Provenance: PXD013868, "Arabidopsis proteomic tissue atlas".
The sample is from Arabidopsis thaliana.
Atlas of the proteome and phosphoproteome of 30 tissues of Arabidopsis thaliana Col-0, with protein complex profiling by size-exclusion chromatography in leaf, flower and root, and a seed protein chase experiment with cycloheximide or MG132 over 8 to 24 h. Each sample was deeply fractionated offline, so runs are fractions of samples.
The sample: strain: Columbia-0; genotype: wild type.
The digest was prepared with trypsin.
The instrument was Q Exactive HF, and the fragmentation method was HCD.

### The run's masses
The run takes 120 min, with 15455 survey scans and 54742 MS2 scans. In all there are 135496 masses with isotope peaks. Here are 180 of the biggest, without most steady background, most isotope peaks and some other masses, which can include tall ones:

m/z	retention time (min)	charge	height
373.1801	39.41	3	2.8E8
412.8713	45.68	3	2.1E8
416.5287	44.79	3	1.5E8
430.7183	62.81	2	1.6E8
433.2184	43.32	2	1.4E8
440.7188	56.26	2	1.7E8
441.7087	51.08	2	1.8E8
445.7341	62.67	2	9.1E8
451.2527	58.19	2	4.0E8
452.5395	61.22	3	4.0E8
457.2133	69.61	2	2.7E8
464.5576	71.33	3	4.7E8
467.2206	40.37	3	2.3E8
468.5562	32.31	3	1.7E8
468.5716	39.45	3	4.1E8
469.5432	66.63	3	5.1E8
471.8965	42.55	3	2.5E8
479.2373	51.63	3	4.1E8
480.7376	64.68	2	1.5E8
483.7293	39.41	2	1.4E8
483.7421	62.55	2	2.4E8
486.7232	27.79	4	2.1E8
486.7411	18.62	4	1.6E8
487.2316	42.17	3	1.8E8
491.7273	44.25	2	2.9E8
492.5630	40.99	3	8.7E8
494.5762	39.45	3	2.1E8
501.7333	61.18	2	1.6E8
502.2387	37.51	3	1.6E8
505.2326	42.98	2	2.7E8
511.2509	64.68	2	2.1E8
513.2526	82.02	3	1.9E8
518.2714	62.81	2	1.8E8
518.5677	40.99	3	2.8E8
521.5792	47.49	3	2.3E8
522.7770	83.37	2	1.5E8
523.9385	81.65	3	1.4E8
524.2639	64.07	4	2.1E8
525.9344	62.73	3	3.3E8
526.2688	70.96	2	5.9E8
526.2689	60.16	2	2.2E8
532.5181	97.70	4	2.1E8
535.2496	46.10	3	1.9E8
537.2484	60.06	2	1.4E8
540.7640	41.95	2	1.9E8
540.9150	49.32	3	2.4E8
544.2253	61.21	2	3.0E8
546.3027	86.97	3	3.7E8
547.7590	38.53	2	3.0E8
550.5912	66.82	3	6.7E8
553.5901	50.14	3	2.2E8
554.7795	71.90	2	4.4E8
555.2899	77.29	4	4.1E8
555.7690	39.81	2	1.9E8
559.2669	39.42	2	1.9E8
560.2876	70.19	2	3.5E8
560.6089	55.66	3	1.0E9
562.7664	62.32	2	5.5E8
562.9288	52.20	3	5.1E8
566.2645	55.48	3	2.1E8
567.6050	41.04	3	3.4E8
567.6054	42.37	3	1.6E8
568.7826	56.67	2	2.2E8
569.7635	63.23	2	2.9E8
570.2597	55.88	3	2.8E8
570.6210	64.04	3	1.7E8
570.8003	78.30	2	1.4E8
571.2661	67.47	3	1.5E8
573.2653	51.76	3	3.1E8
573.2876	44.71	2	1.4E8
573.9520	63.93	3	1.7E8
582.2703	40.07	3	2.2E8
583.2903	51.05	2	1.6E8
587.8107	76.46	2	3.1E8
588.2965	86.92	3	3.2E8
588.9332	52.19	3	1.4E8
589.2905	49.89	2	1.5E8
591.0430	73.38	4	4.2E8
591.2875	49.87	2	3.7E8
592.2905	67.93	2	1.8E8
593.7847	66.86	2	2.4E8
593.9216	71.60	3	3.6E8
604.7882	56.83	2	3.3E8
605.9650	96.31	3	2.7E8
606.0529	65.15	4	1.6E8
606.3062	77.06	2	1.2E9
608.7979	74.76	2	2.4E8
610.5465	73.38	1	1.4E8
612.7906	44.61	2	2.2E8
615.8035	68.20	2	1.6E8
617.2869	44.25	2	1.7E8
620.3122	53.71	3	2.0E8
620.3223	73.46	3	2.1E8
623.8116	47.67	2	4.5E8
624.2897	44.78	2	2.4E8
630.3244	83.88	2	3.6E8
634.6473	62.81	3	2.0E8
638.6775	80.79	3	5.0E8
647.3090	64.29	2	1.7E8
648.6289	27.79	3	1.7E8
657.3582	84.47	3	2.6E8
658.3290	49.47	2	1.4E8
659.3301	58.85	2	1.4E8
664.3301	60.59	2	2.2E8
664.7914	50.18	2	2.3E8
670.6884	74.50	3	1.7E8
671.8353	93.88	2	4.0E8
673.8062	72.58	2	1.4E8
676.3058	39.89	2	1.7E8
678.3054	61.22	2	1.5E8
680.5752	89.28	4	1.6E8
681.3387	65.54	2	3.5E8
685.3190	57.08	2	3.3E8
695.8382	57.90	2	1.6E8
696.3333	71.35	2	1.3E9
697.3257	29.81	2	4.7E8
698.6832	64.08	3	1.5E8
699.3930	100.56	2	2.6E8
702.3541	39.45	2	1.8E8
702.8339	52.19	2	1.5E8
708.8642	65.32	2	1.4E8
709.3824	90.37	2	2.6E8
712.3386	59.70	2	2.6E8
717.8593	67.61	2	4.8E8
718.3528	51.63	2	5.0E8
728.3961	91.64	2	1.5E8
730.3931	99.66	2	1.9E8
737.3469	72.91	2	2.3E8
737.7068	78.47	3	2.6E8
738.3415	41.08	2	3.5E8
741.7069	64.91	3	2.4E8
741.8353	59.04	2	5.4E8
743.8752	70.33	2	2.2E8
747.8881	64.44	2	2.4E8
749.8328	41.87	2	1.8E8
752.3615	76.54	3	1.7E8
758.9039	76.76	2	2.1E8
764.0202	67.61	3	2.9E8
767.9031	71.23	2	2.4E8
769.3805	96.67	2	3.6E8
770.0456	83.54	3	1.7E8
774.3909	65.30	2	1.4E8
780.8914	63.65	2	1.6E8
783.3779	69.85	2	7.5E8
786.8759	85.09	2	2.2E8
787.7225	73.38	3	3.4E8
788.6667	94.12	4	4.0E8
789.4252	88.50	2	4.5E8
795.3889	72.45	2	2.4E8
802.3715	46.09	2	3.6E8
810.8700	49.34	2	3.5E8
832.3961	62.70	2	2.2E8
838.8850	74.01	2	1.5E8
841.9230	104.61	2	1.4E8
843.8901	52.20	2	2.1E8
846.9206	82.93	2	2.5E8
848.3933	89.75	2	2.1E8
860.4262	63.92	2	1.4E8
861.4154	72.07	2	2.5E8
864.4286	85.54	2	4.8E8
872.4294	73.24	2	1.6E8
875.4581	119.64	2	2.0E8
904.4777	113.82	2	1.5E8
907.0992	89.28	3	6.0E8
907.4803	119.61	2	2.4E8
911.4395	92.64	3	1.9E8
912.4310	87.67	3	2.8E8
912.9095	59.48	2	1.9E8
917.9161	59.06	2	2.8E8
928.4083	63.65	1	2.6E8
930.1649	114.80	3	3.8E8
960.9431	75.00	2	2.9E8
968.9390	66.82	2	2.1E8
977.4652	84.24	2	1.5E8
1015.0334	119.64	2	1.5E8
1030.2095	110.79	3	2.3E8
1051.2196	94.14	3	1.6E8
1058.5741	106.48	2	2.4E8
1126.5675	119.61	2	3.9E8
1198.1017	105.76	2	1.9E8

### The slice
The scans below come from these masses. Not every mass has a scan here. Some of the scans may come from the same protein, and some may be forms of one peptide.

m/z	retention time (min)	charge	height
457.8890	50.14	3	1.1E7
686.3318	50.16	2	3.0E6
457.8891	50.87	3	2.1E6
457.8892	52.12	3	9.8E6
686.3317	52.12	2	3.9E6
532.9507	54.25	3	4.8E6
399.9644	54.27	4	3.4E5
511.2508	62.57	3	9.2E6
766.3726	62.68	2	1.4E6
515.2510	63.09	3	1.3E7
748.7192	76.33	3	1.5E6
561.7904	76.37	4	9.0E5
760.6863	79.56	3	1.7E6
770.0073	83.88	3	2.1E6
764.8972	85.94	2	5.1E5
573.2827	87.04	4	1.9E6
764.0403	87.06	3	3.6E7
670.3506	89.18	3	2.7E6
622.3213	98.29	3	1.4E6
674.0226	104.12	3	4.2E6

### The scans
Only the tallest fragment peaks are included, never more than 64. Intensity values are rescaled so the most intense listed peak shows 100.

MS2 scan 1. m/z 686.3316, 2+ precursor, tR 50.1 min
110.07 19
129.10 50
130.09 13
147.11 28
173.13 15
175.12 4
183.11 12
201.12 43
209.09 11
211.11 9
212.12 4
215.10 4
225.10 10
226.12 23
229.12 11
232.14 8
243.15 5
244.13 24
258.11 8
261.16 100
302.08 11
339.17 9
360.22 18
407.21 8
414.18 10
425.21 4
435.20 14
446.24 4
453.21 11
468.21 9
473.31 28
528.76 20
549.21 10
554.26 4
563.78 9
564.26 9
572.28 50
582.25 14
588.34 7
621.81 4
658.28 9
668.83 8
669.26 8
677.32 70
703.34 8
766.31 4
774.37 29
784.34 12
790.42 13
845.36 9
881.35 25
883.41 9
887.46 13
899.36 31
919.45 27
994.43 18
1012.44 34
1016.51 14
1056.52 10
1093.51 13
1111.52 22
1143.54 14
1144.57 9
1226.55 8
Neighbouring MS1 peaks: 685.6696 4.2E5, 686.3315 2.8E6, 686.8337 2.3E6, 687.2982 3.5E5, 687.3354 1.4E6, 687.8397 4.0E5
Interpretation: EVSHEW[Oxidation]DLVNK
Assignment confidence: highly likely
Also possible: none found
Protein: Heat shock protein 90-2 (HSP90-2, P55737) (or a close relative)
Fragment matches: 110.07: immonium H; 129.10: y1-18; 130.09: y1-17; 147.11: y1; 201.12: a2; 211.11: b2-18; 225.10: internal SH; 229.12: b2; 243.15: y2-18; 244.13: y2-17; 261.16: y2; 360.22: y3; 425.21: a4; 435.20: b4-18; 453.21: b4; 473.31: y4; 528.76: y8(2+); 554.26: a5; 572.28: y9(2+); 582.25: b5; 588.34: y5; 621.81: y10(2+); 677.32: precursor-18(2+); 766.31: b6-18; 784.34: b6; 790.42: y6; 881.35: b7-18; 899.36: b7; 919.45: y7; 994.43: b8-18; 1012.44: b8; 1056.52: y8; 1093.51: b9-18; 1111.52: b9; 1143.54: y9

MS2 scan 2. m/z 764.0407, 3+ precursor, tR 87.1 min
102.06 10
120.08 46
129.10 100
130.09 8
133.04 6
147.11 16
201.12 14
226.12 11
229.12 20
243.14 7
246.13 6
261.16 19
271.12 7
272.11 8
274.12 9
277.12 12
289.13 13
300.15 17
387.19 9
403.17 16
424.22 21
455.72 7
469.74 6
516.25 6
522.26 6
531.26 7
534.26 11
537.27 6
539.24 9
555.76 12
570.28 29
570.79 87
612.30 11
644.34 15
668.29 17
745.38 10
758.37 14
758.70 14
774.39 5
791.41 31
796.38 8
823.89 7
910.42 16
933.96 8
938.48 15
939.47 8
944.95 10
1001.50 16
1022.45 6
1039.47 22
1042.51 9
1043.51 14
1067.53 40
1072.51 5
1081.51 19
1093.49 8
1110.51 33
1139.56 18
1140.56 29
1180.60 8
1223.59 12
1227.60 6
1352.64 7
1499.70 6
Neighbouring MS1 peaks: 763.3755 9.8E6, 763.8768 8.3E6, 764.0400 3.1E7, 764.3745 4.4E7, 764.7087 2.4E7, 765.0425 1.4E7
Interpretation: KC[Carbamidomethyl]LELFFEIAENKEDYNK
Assignment confidence: almost certain
Also possible: none found
Protein: Heat shock protein 90-2 (HSP90-2, P55737) (or a close relative)
Fragment matches: 102.06: immonium E; 120.08: immonium F; 129.10: y1-18; 130.09: y1-17; 133.04: immonium C(cam); 147.11: y1; 243.14: internal LE; 246.13: internal C[Carbamidomethyl]L-28; 261.16: y2; 271.12: b2-18; 272.11: b2-17; 274.12: internal C[Carbamidomethyl]L; 277.12: internal FE; 289.13: b2; 403.17: internal C[Carbamidomethyl]LE; 424.22: y3; 455.72: y7(2+); 469.74: b7(2+); 516.25: internal C[Carbamidomethyl]LEL; 531.26: b4; 534.26: b8(2+); 537.27: internal ELFF; 539.24: y4; 555.76: y9(2+); 612.30: y10(2+); 644.34: b5; 668.29: y5; 758.37: precursor-17(3+); 774.39: b6-17; 791.41: b6; 796.38: y6; 823.89: y13(2+); 910.42: y7; 933.96: b15(2+); 938.48: b7; 944.95: y15(2+); 1001.50: y16(2+); 1022.45: y8-17; 1039.47: y8; 1067.53: b8; 1072.51: b17(2+); 1081.51: y17(2+); 1093.49: y9-17; 1110.51: y9; 1180.60: b9; 1223.59: y10; 1352.64: y11; 1499.70: y12
Likely co-fragmented peptide: DLASPPAEPWWTR/2 at m/z 763.38, with 229.12: b2; 300.15: b3; 387.19: b4; 745.38: y5; 1042.51: y8; 1139.56: y9

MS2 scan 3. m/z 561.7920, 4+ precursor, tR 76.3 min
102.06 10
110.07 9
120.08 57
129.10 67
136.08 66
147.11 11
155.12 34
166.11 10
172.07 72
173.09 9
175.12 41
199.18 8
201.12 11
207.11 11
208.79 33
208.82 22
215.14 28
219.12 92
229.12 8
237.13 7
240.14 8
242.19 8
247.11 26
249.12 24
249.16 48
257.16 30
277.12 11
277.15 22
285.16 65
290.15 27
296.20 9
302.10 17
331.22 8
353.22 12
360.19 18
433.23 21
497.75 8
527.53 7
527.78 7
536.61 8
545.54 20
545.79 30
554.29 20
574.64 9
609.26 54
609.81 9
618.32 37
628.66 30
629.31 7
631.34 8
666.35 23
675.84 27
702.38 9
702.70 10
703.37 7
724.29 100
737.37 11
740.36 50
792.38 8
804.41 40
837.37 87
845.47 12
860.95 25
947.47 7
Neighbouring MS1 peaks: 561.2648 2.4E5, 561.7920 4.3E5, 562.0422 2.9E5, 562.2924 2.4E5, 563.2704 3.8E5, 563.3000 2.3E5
Interpretation: M[Oxidation]VLYLKEDQLEYLEERR via the M+1 peak
Assignment confidence: almost certain
Also possible: none found
Protein: Heat shock protein 90-2 (HSP90-2, P55737)
Fragment matches: 102.06: immonium E; 136.08: immonium Y; 166.11: y2(2+); 175.12: y1; 219.12: a2; 247.11: b2; 296.20: b3-64; 331.22: y2; 360.19: b3; 433.23: y6(2+); 497.75: y7(2+); 536.61: y12(3+); 545.54: precursor-64(4+); 545.79: precursor-64(4+) 13C; 554.29: y8(2+); 609.81: y9-17(2+); 618.32: y9(2+); 628.66: y14(3+); 666.35: y15(3+); 675.84: y10(2+); 740.36: y11(2+); 804.41: y12(2+); 860.95: y13(2+)

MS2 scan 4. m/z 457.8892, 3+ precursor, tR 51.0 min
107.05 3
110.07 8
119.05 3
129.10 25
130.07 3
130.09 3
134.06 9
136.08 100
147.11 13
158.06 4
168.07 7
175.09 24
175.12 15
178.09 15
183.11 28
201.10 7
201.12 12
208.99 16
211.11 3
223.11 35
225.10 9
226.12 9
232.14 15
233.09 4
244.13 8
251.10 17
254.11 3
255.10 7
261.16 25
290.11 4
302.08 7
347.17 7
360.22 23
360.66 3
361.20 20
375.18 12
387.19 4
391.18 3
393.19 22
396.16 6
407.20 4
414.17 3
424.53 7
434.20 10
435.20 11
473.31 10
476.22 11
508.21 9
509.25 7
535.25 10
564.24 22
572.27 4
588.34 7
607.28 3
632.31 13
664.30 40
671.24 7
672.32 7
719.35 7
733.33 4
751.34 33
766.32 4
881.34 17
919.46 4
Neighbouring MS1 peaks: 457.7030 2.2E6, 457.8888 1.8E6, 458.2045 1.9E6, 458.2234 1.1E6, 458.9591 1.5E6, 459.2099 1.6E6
The same neutral mass as scan 1, at another charge. The peaks in common include that scan's y1, y2, y3, y4, y5, y7 and y9(2+).
Interpretation: EVSHEW[Oxidation]DLVNK
Assignment confidence: more likely than not
Also possible: none found
Protein: Heat shock protein 90-2 (HSP90-2, P55737) (or a close relative), if the peptide is right
Fragment matches: 110.07: immonium H; 129.10: y1-18; 130.09: y1-17; 147.11: y1; 201.12: a2; 211.11: b2-18; 244.13: y2-17; 261.16: y2; 360.22: y3; 435.20: b4-18; 473.31: y4; 564.24: b5-18; 572.27: y9(2+); 588.34: y5; 766.32: b6-18; 881.34: b7-18; 919.46: y7

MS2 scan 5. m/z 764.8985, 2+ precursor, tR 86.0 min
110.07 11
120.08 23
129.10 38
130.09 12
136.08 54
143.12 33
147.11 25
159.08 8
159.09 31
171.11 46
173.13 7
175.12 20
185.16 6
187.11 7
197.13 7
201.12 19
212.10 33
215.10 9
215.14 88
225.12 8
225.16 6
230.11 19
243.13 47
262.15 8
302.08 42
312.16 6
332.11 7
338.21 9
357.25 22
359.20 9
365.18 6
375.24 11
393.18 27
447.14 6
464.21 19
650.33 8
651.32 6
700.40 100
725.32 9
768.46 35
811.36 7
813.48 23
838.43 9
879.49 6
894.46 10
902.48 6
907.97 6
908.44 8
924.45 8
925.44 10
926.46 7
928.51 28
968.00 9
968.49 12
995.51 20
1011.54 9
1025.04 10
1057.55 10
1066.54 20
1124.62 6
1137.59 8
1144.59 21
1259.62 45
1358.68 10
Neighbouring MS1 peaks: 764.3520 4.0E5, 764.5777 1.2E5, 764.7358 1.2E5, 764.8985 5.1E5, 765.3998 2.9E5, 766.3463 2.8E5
Interpretation: GIVDSEDLPLN[Deamidated]ISR
Assignment confidence: highly likely
Also possible: none found
Protein: Heat shock protein 90-2 (HSP90-2, P55737) (or a close relative)
Fragment matches: 143.12: a2; 171.11: b2; 175.12: y1; 262.15: y2; 332.11: internal DSE; 375.24: y3; 447.14: internal DSED; 700.40: y6; 813.48: y7; 908.44: b9-18; 928.51: y8; 1057.55: y9; 1144.59: y10; 1259.62: y11; 1358.68: y12

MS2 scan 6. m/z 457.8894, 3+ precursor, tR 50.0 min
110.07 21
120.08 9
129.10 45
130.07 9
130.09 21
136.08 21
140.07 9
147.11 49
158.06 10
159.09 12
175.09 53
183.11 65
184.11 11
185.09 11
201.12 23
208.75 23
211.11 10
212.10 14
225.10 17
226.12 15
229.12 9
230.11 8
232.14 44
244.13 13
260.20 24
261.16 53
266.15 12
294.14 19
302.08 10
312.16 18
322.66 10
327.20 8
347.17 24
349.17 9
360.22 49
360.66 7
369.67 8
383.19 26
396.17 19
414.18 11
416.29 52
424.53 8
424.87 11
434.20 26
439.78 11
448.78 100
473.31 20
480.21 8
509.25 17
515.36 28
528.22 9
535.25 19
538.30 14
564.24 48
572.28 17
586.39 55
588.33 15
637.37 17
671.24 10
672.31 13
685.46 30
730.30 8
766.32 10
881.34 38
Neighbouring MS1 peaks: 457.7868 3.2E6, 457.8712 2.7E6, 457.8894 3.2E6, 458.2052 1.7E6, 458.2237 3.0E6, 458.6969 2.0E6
The same neutral mass as scan 1, at another charge and at about the same time. Recurring here: scan 1's b2, y1, y2, y3, y4, y5 and y9(2+).
Interpretation: EVSHEW[Oxidation]DLVNK
Assignment confidence: more likely than not
Also possible: none found
Protein: Heat shock protein 90-2 (HSP90-2, P55737) (or a close relative), if the peptide is right
Fragment matches: 110.07: immonium H; 129.10: y1-18; 130.09: y1-17; 147.11: y1; 159.09: immonium W; 201.12: a2; 211.11: b2-18; 229.12: b2; 244.13: y2-17; 261.16: y2; 327.20: internal LVN; 360.22: y3; 473.31: y4; 564.24: b5-18; 572.28: y9(2+); 588.33: y5; 766.32: b6-18; 881.34: b7-18

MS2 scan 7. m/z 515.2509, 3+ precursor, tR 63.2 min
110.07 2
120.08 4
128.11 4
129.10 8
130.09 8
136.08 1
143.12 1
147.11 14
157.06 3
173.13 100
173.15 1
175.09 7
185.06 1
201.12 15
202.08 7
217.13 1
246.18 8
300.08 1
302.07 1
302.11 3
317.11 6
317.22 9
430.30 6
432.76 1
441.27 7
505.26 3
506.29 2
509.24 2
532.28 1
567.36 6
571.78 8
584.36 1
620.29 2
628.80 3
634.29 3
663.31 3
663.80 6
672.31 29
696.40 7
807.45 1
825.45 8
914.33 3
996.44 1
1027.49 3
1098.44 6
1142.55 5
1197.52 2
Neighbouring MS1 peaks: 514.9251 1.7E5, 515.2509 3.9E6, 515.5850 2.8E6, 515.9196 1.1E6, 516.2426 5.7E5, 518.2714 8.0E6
Interpretation: SLSNDW[Oxidation]EEHLAVK
Assignment confidence: more likely than not
Also possible: none found
Protein: Heat shock protein 90-2 (HSP90-2, P55737) (or a close relative), if the peptide is right
Fragment matches: 110.07: immonium H; 129.10: y1-18; 130.09: y1-17; 147.11: y1; 173.13: a2; 201.12: b2; 202.08: internal SN; 246.18: y2; 317.11: internal SND; 317.22: y3; 430.30: y4; 505.26: y8-18(2+); 509.24: precursor-18(3+); 567.36: y5; 571.78: y9(2+); 628.80: y10(2+); 663.31: y11-18(2+); 663.80: y11-17(2+); 672.31: y11(2+); 696.40: y6; 825.45: y7; 1142.55: y9

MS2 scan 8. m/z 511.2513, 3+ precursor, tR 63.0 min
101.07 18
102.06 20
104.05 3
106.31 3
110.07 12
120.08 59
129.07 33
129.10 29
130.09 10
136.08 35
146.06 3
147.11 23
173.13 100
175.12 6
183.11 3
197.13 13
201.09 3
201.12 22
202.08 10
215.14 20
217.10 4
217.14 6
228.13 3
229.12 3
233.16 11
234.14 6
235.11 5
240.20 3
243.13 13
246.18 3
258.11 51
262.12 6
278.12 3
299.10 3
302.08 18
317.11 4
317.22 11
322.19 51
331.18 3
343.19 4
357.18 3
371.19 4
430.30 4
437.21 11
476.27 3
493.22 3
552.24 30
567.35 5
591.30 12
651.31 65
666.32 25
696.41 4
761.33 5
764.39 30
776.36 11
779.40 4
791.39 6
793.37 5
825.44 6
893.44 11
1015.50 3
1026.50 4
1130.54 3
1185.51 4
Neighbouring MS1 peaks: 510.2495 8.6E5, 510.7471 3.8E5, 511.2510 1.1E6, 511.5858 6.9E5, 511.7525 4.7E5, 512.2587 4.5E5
Interpretation: SLSNDW[Trp->Kynurenin]EEHLAVK
Assignment confidence: highly likely
Also possible: none found
Protein: Heat shock protein 90-2 (HSP90-2, P55737) (or a close relative)
Fragment matches: 102.06: immonium E; 110.07: immonium H; 129.10: y1-18; 130.09: y1-17; 147.11: y1; 173.13: a2; 183.11: b2-18; 201.12: b2; 246.18: y2; 299.10: internal SND-18; 317.11: internal SND; 317.22: y3; 322.19: internal HLA; 430.30: y4; 567.35: y5; 666.32: y11(2+); 696.41: y6; 825.44: y7; 1015.50: y8; 1130.54: y9

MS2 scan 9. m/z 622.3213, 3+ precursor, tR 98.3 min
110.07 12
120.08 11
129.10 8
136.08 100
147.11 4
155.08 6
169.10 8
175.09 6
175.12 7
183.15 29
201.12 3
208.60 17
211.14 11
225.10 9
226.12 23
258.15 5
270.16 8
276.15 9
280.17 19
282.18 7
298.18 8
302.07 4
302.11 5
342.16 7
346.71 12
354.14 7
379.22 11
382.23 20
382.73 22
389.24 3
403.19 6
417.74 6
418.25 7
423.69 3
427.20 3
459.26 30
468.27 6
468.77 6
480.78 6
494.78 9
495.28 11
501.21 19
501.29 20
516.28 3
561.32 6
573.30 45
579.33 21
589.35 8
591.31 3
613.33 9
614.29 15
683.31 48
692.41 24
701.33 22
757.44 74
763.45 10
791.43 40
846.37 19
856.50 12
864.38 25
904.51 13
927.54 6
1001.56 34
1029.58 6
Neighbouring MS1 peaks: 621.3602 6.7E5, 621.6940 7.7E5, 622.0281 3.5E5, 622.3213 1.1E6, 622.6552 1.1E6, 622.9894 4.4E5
Interpretation: HSEFISYPISLW[Oxidation]IEK
Assignment confidence: highly likely
Also possible: none found
Protein: Heat shock protein 90-2 (HSP90-2, P55737) (or a close relative)
Fragment matches: 110.07: immonium H; 120.08: immonium F; 129.10: y1-18; 136.08: immonium Y; 147.11: y1; 183.15: internal PI-28; 201.12: internal IS; 211.14: internal PI; 225.10: b2; 258.15: y2-18; 276.15: y2; 280.17: internal PIS-18; 298.18: internal PIS; 342.16: b6-18(2+); 354.14: b3; 389.24: y3; 403.19: internal SLW[Oxidation]; 423.69: b7-18(2+); 501.21: b4; 501.29: y8(2+); 516.28: internal ISLW[Oxidation]; 573.30: y4-18; 591.31: y4; 613.33: internal PISLW[Oxidation]; 614.29: b5; 683.31: b6-18; 701.33: b6; 791.43: y6; 846.37: b7-18; 864.38: b7; 904.51: y7; 1001.56: y8

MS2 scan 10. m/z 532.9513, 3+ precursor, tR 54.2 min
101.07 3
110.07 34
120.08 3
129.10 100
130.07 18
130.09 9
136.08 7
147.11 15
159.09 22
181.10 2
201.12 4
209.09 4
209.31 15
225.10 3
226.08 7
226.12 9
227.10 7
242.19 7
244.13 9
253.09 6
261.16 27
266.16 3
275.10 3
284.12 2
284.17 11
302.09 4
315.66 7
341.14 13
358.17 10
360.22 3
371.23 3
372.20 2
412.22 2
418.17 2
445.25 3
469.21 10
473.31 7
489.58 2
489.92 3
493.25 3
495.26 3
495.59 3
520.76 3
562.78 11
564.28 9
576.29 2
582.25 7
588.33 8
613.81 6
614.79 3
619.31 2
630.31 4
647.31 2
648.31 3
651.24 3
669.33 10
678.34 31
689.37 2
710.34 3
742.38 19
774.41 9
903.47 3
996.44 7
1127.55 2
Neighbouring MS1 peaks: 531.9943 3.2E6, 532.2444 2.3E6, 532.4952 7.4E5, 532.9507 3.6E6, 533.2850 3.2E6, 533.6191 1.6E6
Against scan 1, this peptide measures about 225.18 Da heavier. The peaks in common include that scan's y1, y2, y3, y4 and y5.
Interpretation: IKEVSHEWDLVNK
Assignment confidence: almost certain
Also possible: none found
Protein: Heat shock protein 90-2 (HSP90-2, P55737) (or a close relative)
Fragment matches: 110.07: immonium H; 129.10: y1-18; 130.09: y1-17; 147.11: y1; 159.09: immonium W; 225.10: internal SH; 242.19: b2; 244.13: y2-17; 261.16: y2; 360.22: y3; 371.23: b3; 412.22: b7(2+); 473.31: y4; 495.26: y12(3+); 495.59: y12(3+) 13C; 520.76: y8(2+); 562.78: b9(2+); 564.28: y9(2+); 588.33: y5; 613.81: y10(2+); 619.31: b10(2+); 669.33: y11-18(2+); 678.34: y11(2+); 742.38: y12(2+); 774.41: y6; 903.47: y7; 1127.55: y9
Likely co-fragmented peptide: HNIQHIYIMGGGVR/3 at m/z 532.28, with 445.25: y5; 493.25: b4; 576.29: y6; 630.31: b5; 689.37: y7

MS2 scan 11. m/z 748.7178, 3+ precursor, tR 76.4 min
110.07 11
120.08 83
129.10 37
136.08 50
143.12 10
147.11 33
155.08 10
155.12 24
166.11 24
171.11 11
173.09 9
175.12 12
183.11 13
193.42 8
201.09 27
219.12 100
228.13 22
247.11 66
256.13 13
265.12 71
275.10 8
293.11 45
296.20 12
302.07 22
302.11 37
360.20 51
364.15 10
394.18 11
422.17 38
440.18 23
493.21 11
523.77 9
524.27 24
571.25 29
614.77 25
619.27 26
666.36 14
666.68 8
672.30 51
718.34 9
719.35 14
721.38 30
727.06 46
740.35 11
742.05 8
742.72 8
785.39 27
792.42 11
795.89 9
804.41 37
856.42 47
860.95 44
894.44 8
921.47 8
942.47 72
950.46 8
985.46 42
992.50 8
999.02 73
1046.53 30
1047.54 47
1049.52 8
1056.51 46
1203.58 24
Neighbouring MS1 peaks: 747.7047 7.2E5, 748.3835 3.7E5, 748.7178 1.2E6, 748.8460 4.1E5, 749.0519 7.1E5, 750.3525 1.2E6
Interpretation: M[Oxidation]VLYLKEDQLEYLEERR via the M+1 peak
Assignment confidence: highly likely
Also possible: none found
Protein: Heat shock protein 90-2 (HSP90-2, P55737)
Fragment matches: 136.08: immonium Y; 166.11: y2(2+); 175.12: y1; 183.11: b2-64; 219.12: a2; 247.11: b2; 296.20: b3-64; 360.20: b3; 727.06: precursor-64(3+); 740.35: y11(2+); 742.72: precursor-17(3+); 795.89: y12-17(2+); 804.41: y12(2+); 860.95: y13(2+); 942.47: y14(2+); 999.02: y15(2+)

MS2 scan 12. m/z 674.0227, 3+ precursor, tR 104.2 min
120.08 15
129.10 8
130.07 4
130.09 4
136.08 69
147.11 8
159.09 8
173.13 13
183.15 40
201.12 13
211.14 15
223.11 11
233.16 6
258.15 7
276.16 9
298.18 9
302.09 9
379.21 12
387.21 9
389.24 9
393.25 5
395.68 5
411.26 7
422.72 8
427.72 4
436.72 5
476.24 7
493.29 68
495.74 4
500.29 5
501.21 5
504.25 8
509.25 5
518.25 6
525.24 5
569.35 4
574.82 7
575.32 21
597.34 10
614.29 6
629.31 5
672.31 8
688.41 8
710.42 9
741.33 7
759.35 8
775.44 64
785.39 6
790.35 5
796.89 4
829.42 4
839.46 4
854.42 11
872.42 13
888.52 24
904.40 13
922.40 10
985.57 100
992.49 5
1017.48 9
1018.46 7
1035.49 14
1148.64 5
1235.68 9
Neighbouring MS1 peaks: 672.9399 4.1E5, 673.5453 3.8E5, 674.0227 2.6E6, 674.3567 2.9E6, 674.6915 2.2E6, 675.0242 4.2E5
Relative to scan 9, this peptide measures about 155.10 Da heavier. Recurring here: that scan's y1, y2 and y3.
Interpretation: [Carbamyl]-KHSEFISYPISLWIEK
Assignment confidence: more likely than not
Also possible: none found
Protein: Heat shock protein 90-2 (HSP90-2, P55737) (or a close relative), if the peptide is right
Fragment matches: 120.08: immonium F; 129.10: y1-18; 130.07: y2-17(2+); 130.09: y1-17; 136.08: immonium Y; 147.11: y1; 159.09: immonium W; 173.13: internal IS-28; 183.15: internal PI-28; 201.12: internal IS; 211.14: internal PI; 258.15: y2-18; 276.16: y2; 298.18: internal PIS; 387.21: internal SLW; 389.24: y3; 411.26: internal PISL; 427.72: b7-18(2+); 436.72: b7(2+); 493.29: y8(2+); 500.29: internal ISLW; 501.21: internal HSEF; 509.25: b8-18(2+); 518.25: b8(2+); 525.24: b4; 574.82: y9(2+); 575.32: y4; 597.34: internal PISLW; 672.31: b5; 688.41: y5; 710.42: internal PISLWI; 775.44: y6; 785.39: b6; 854.42: b7-18; 872.42: b7; 888.52: y7; 985.57: y8; 1017.48: b8-18; 1018.46: b8-17; 1035.49: b8; 1148.64: y9; 1235.68: y10

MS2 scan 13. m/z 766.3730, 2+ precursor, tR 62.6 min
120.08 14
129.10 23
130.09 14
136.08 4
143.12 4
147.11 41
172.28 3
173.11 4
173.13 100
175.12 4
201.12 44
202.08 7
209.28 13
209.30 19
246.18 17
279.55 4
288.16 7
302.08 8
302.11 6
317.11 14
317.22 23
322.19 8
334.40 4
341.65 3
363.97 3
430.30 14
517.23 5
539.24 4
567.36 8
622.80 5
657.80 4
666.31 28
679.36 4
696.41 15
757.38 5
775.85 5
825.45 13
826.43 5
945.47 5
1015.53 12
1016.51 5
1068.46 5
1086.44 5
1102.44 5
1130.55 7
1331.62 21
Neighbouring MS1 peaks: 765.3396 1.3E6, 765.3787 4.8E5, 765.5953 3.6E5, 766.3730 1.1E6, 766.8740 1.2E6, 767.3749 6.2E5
The same neutral mass as scan 8, in a different charge state and at about the same time. Shared peaks include scan 8's y2, y3, y4, y5, y6, y7, y9 and y11(2+).
Interpretation: SLSNDW[Trp->Kynurenin]EEHLAVK
Assignment confidence: highly likely
Also possible: none found
Protein: Heat shock protein 90-2 (HSP90-2, P55737) (or a close relative)
Fragment matches: 129.10: y1-18; 130.09: y1-17; 147.11: y1; 173.13: a2; 201.12: b2; 202.08: internal SN; 246.18: y2; 288.16: b3; 317.11: internal SND; 317.22: y3; 322.19: internal HLA; 430.30: y4; 517.23: b5; 567.36: y5; 622.80: y10(2+); 657.80: y11-17(2+); 666.31: y11(2+); 696.41: y6; 757.38: precursor-18(2+); 825.45: y7; 1015.53: y8; 1102.44: b9; 1130.55: y9; 1331.62: y11

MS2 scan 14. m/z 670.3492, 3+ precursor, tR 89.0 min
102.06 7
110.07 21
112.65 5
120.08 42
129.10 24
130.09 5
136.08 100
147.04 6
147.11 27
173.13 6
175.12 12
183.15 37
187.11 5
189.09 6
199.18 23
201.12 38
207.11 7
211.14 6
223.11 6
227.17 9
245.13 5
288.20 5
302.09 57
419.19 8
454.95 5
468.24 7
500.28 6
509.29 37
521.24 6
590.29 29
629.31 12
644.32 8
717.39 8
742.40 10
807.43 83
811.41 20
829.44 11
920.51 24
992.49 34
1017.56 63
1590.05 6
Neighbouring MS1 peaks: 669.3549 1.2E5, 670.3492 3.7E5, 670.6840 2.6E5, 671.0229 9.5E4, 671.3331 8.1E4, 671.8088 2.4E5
Interpretation: KHSEFISYPISLW[Dioxidation]IEK
Assignment confidence: about even
Also possible: none found
Protein: Heat shock protein 90-2 (HSP90-2, P55737) (or a close relative), if the peptide is right
Fragment matches: 102.06: immonium E; 110.07: immonium H; 120.08: immonium F; 129.10: y1-18; 130.09: y1-17; 136.08: immonium Y; 147.11: y1; 173.13: internal IS-28; 183.15: internal PI-28; 201.12: internal IS; 211.14: internal PI; 500.28: y8-18(2+); 509.29: y8(2+); 590.29: y4-17; 629.31: b5; 742.40: b6; 807.43: y6; 811.41: b7-18; 920.51: y7; 992.49: b8; 1017.56: y8

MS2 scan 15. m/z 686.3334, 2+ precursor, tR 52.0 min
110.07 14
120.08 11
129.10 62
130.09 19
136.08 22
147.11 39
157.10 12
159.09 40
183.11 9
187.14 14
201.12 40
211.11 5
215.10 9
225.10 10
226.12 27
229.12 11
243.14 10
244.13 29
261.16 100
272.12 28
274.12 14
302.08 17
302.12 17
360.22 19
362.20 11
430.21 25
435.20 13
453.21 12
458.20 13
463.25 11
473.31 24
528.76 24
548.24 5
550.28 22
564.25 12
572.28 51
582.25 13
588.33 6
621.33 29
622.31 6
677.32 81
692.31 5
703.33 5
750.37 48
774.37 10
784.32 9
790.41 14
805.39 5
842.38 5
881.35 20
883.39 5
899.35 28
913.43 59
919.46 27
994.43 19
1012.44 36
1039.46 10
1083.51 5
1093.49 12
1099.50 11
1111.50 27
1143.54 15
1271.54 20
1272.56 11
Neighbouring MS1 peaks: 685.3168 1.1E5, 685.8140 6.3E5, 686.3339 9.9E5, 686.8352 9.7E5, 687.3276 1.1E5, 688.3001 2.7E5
Same precursor as scan 1, but 2 min later. Recurring here: that scan's y3, y4, y5, y6, y7, y8(2+), y9 and y9(2+).
Interpretation: EVSHEW[Oxidation]DLVNK
Assignment confidence: highly likely
Also possible: none found
Protein: Heat shock protein 90-2 (HSP90-2, P55737) (or a close relative)
Fragment matches: 110.07: immonium H; 129.10: y1-18; 130.09: y1-17; 147.11: y1; 159.09: immonium W; 201.12: a2; 211.11: b2-18; 225.10: internal SH; 229.12: b2; 243.14: y2-18; 244.13: y2-17; 261.16: y2; 360.22: y3; 435.20: b4-18; 453.21: b4; 473.31: y4; 528.76: y8(2+); 564.25: b5-18; 572.28: y9(2+); 582.25: b5; 588.33: y5; 677.32: precursor-18(2+); 784.32: b6; 790.41: y6; 881.35: b7-18; 899.35: b7; 919.46: y7; 994.43: b8-18; 1012.44: b8; 1083.51: a9; 1093.49: b9-18; 1111.50: b9; 1143.54: y9

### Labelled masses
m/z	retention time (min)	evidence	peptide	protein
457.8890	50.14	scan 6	EVSHEW[Oxidation]DLVNK (uncertain)	HSP90-2 (or a close relative), if the peptide is right
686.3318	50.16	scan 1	EVSHEW[Oxidation]DLVNK	HSP90-2 (or a close relative)
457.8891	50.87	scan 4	EVSHEW[Oxidation]DLVNK (uncertain)	HSP90-2 (or a close relative), if the peptide is right
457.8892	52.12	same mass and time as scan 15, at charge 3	EVSHEW[Oxidation]DLVNK	HSP90-2 (or a close relative)
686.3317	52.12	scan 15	EVSHEW[Oxidation]DLVNK	HSP90-2 (or a close relative)
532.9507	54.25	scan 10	IKEVSHEWDLVNK	HSP90-2 (or a close relative)
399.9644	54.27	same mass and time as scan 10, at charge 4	IKEVSHEWDLVNK	HSP90-2 (or a close relative)
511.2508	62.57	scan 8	SLSNDW[Trp->Kynurenin]EEHLAVK	HSP90-2 (or a close relative)
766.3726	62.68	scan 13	SLSNDW[Trp->Kynurenin]EEHLAVK	HSP90-2 (or a close relative)
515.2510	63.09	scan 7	SLSNDW[Oxidation]EEHLAVK (uncertain)	HSP90-2 (or a close relative), if the peptide is right
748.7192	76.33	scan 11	M[Oxidation]VLYLKEDQLEYLEERR via the M+1 peak	HSP90-2
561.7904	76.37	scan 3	M[Oxidation]VLYLKEDQLEYLEERR via the M+1 peak	HSP90-2
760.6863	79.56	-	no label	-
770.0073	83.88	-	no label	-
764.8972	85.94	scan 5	GIVDSEDLPLN[Deamidated]ISR	HSP90-2 (or a close relative)
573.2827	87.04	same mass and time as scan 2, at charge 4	KC[Carbamidomethyl]LELFFEIAENKEDYNK	HSP90-2 (or a close relative)
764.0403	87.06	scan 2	KC[Carbamidomethyl]LELFFEIAENKEDYNK	HSP90-2 (or a close relative)
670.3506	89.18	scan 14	KHSEFISYPISLW[Dioxidation]IEK (only a guess)	HSP90-2 (or a close relative), if the peptide is right
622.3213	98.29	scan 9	HSEFISYPISLW[Oxidation]IEK	HSP90-2 (or a close relative)
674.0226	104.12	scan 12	[Carbamyl]-KHSEFISYPISLWIEK (uncertain)	HSP90-2 (or a close relative), if the peptide is right

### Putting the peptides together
- Scans 1, 2, 3, 5, 8, 9, 10, 11, 13 and 15: 7 peptides of Heat shock protein 90-2 (HSP90-2, P55737). These scans cover residues 174-190, 198-212, 251-263, 286-298, 358-371 and 390-407 of its 699 residues. 6 of the peptides could also come from a close relative. Scans 4, 6, 7, 12 and 14 may belong here too.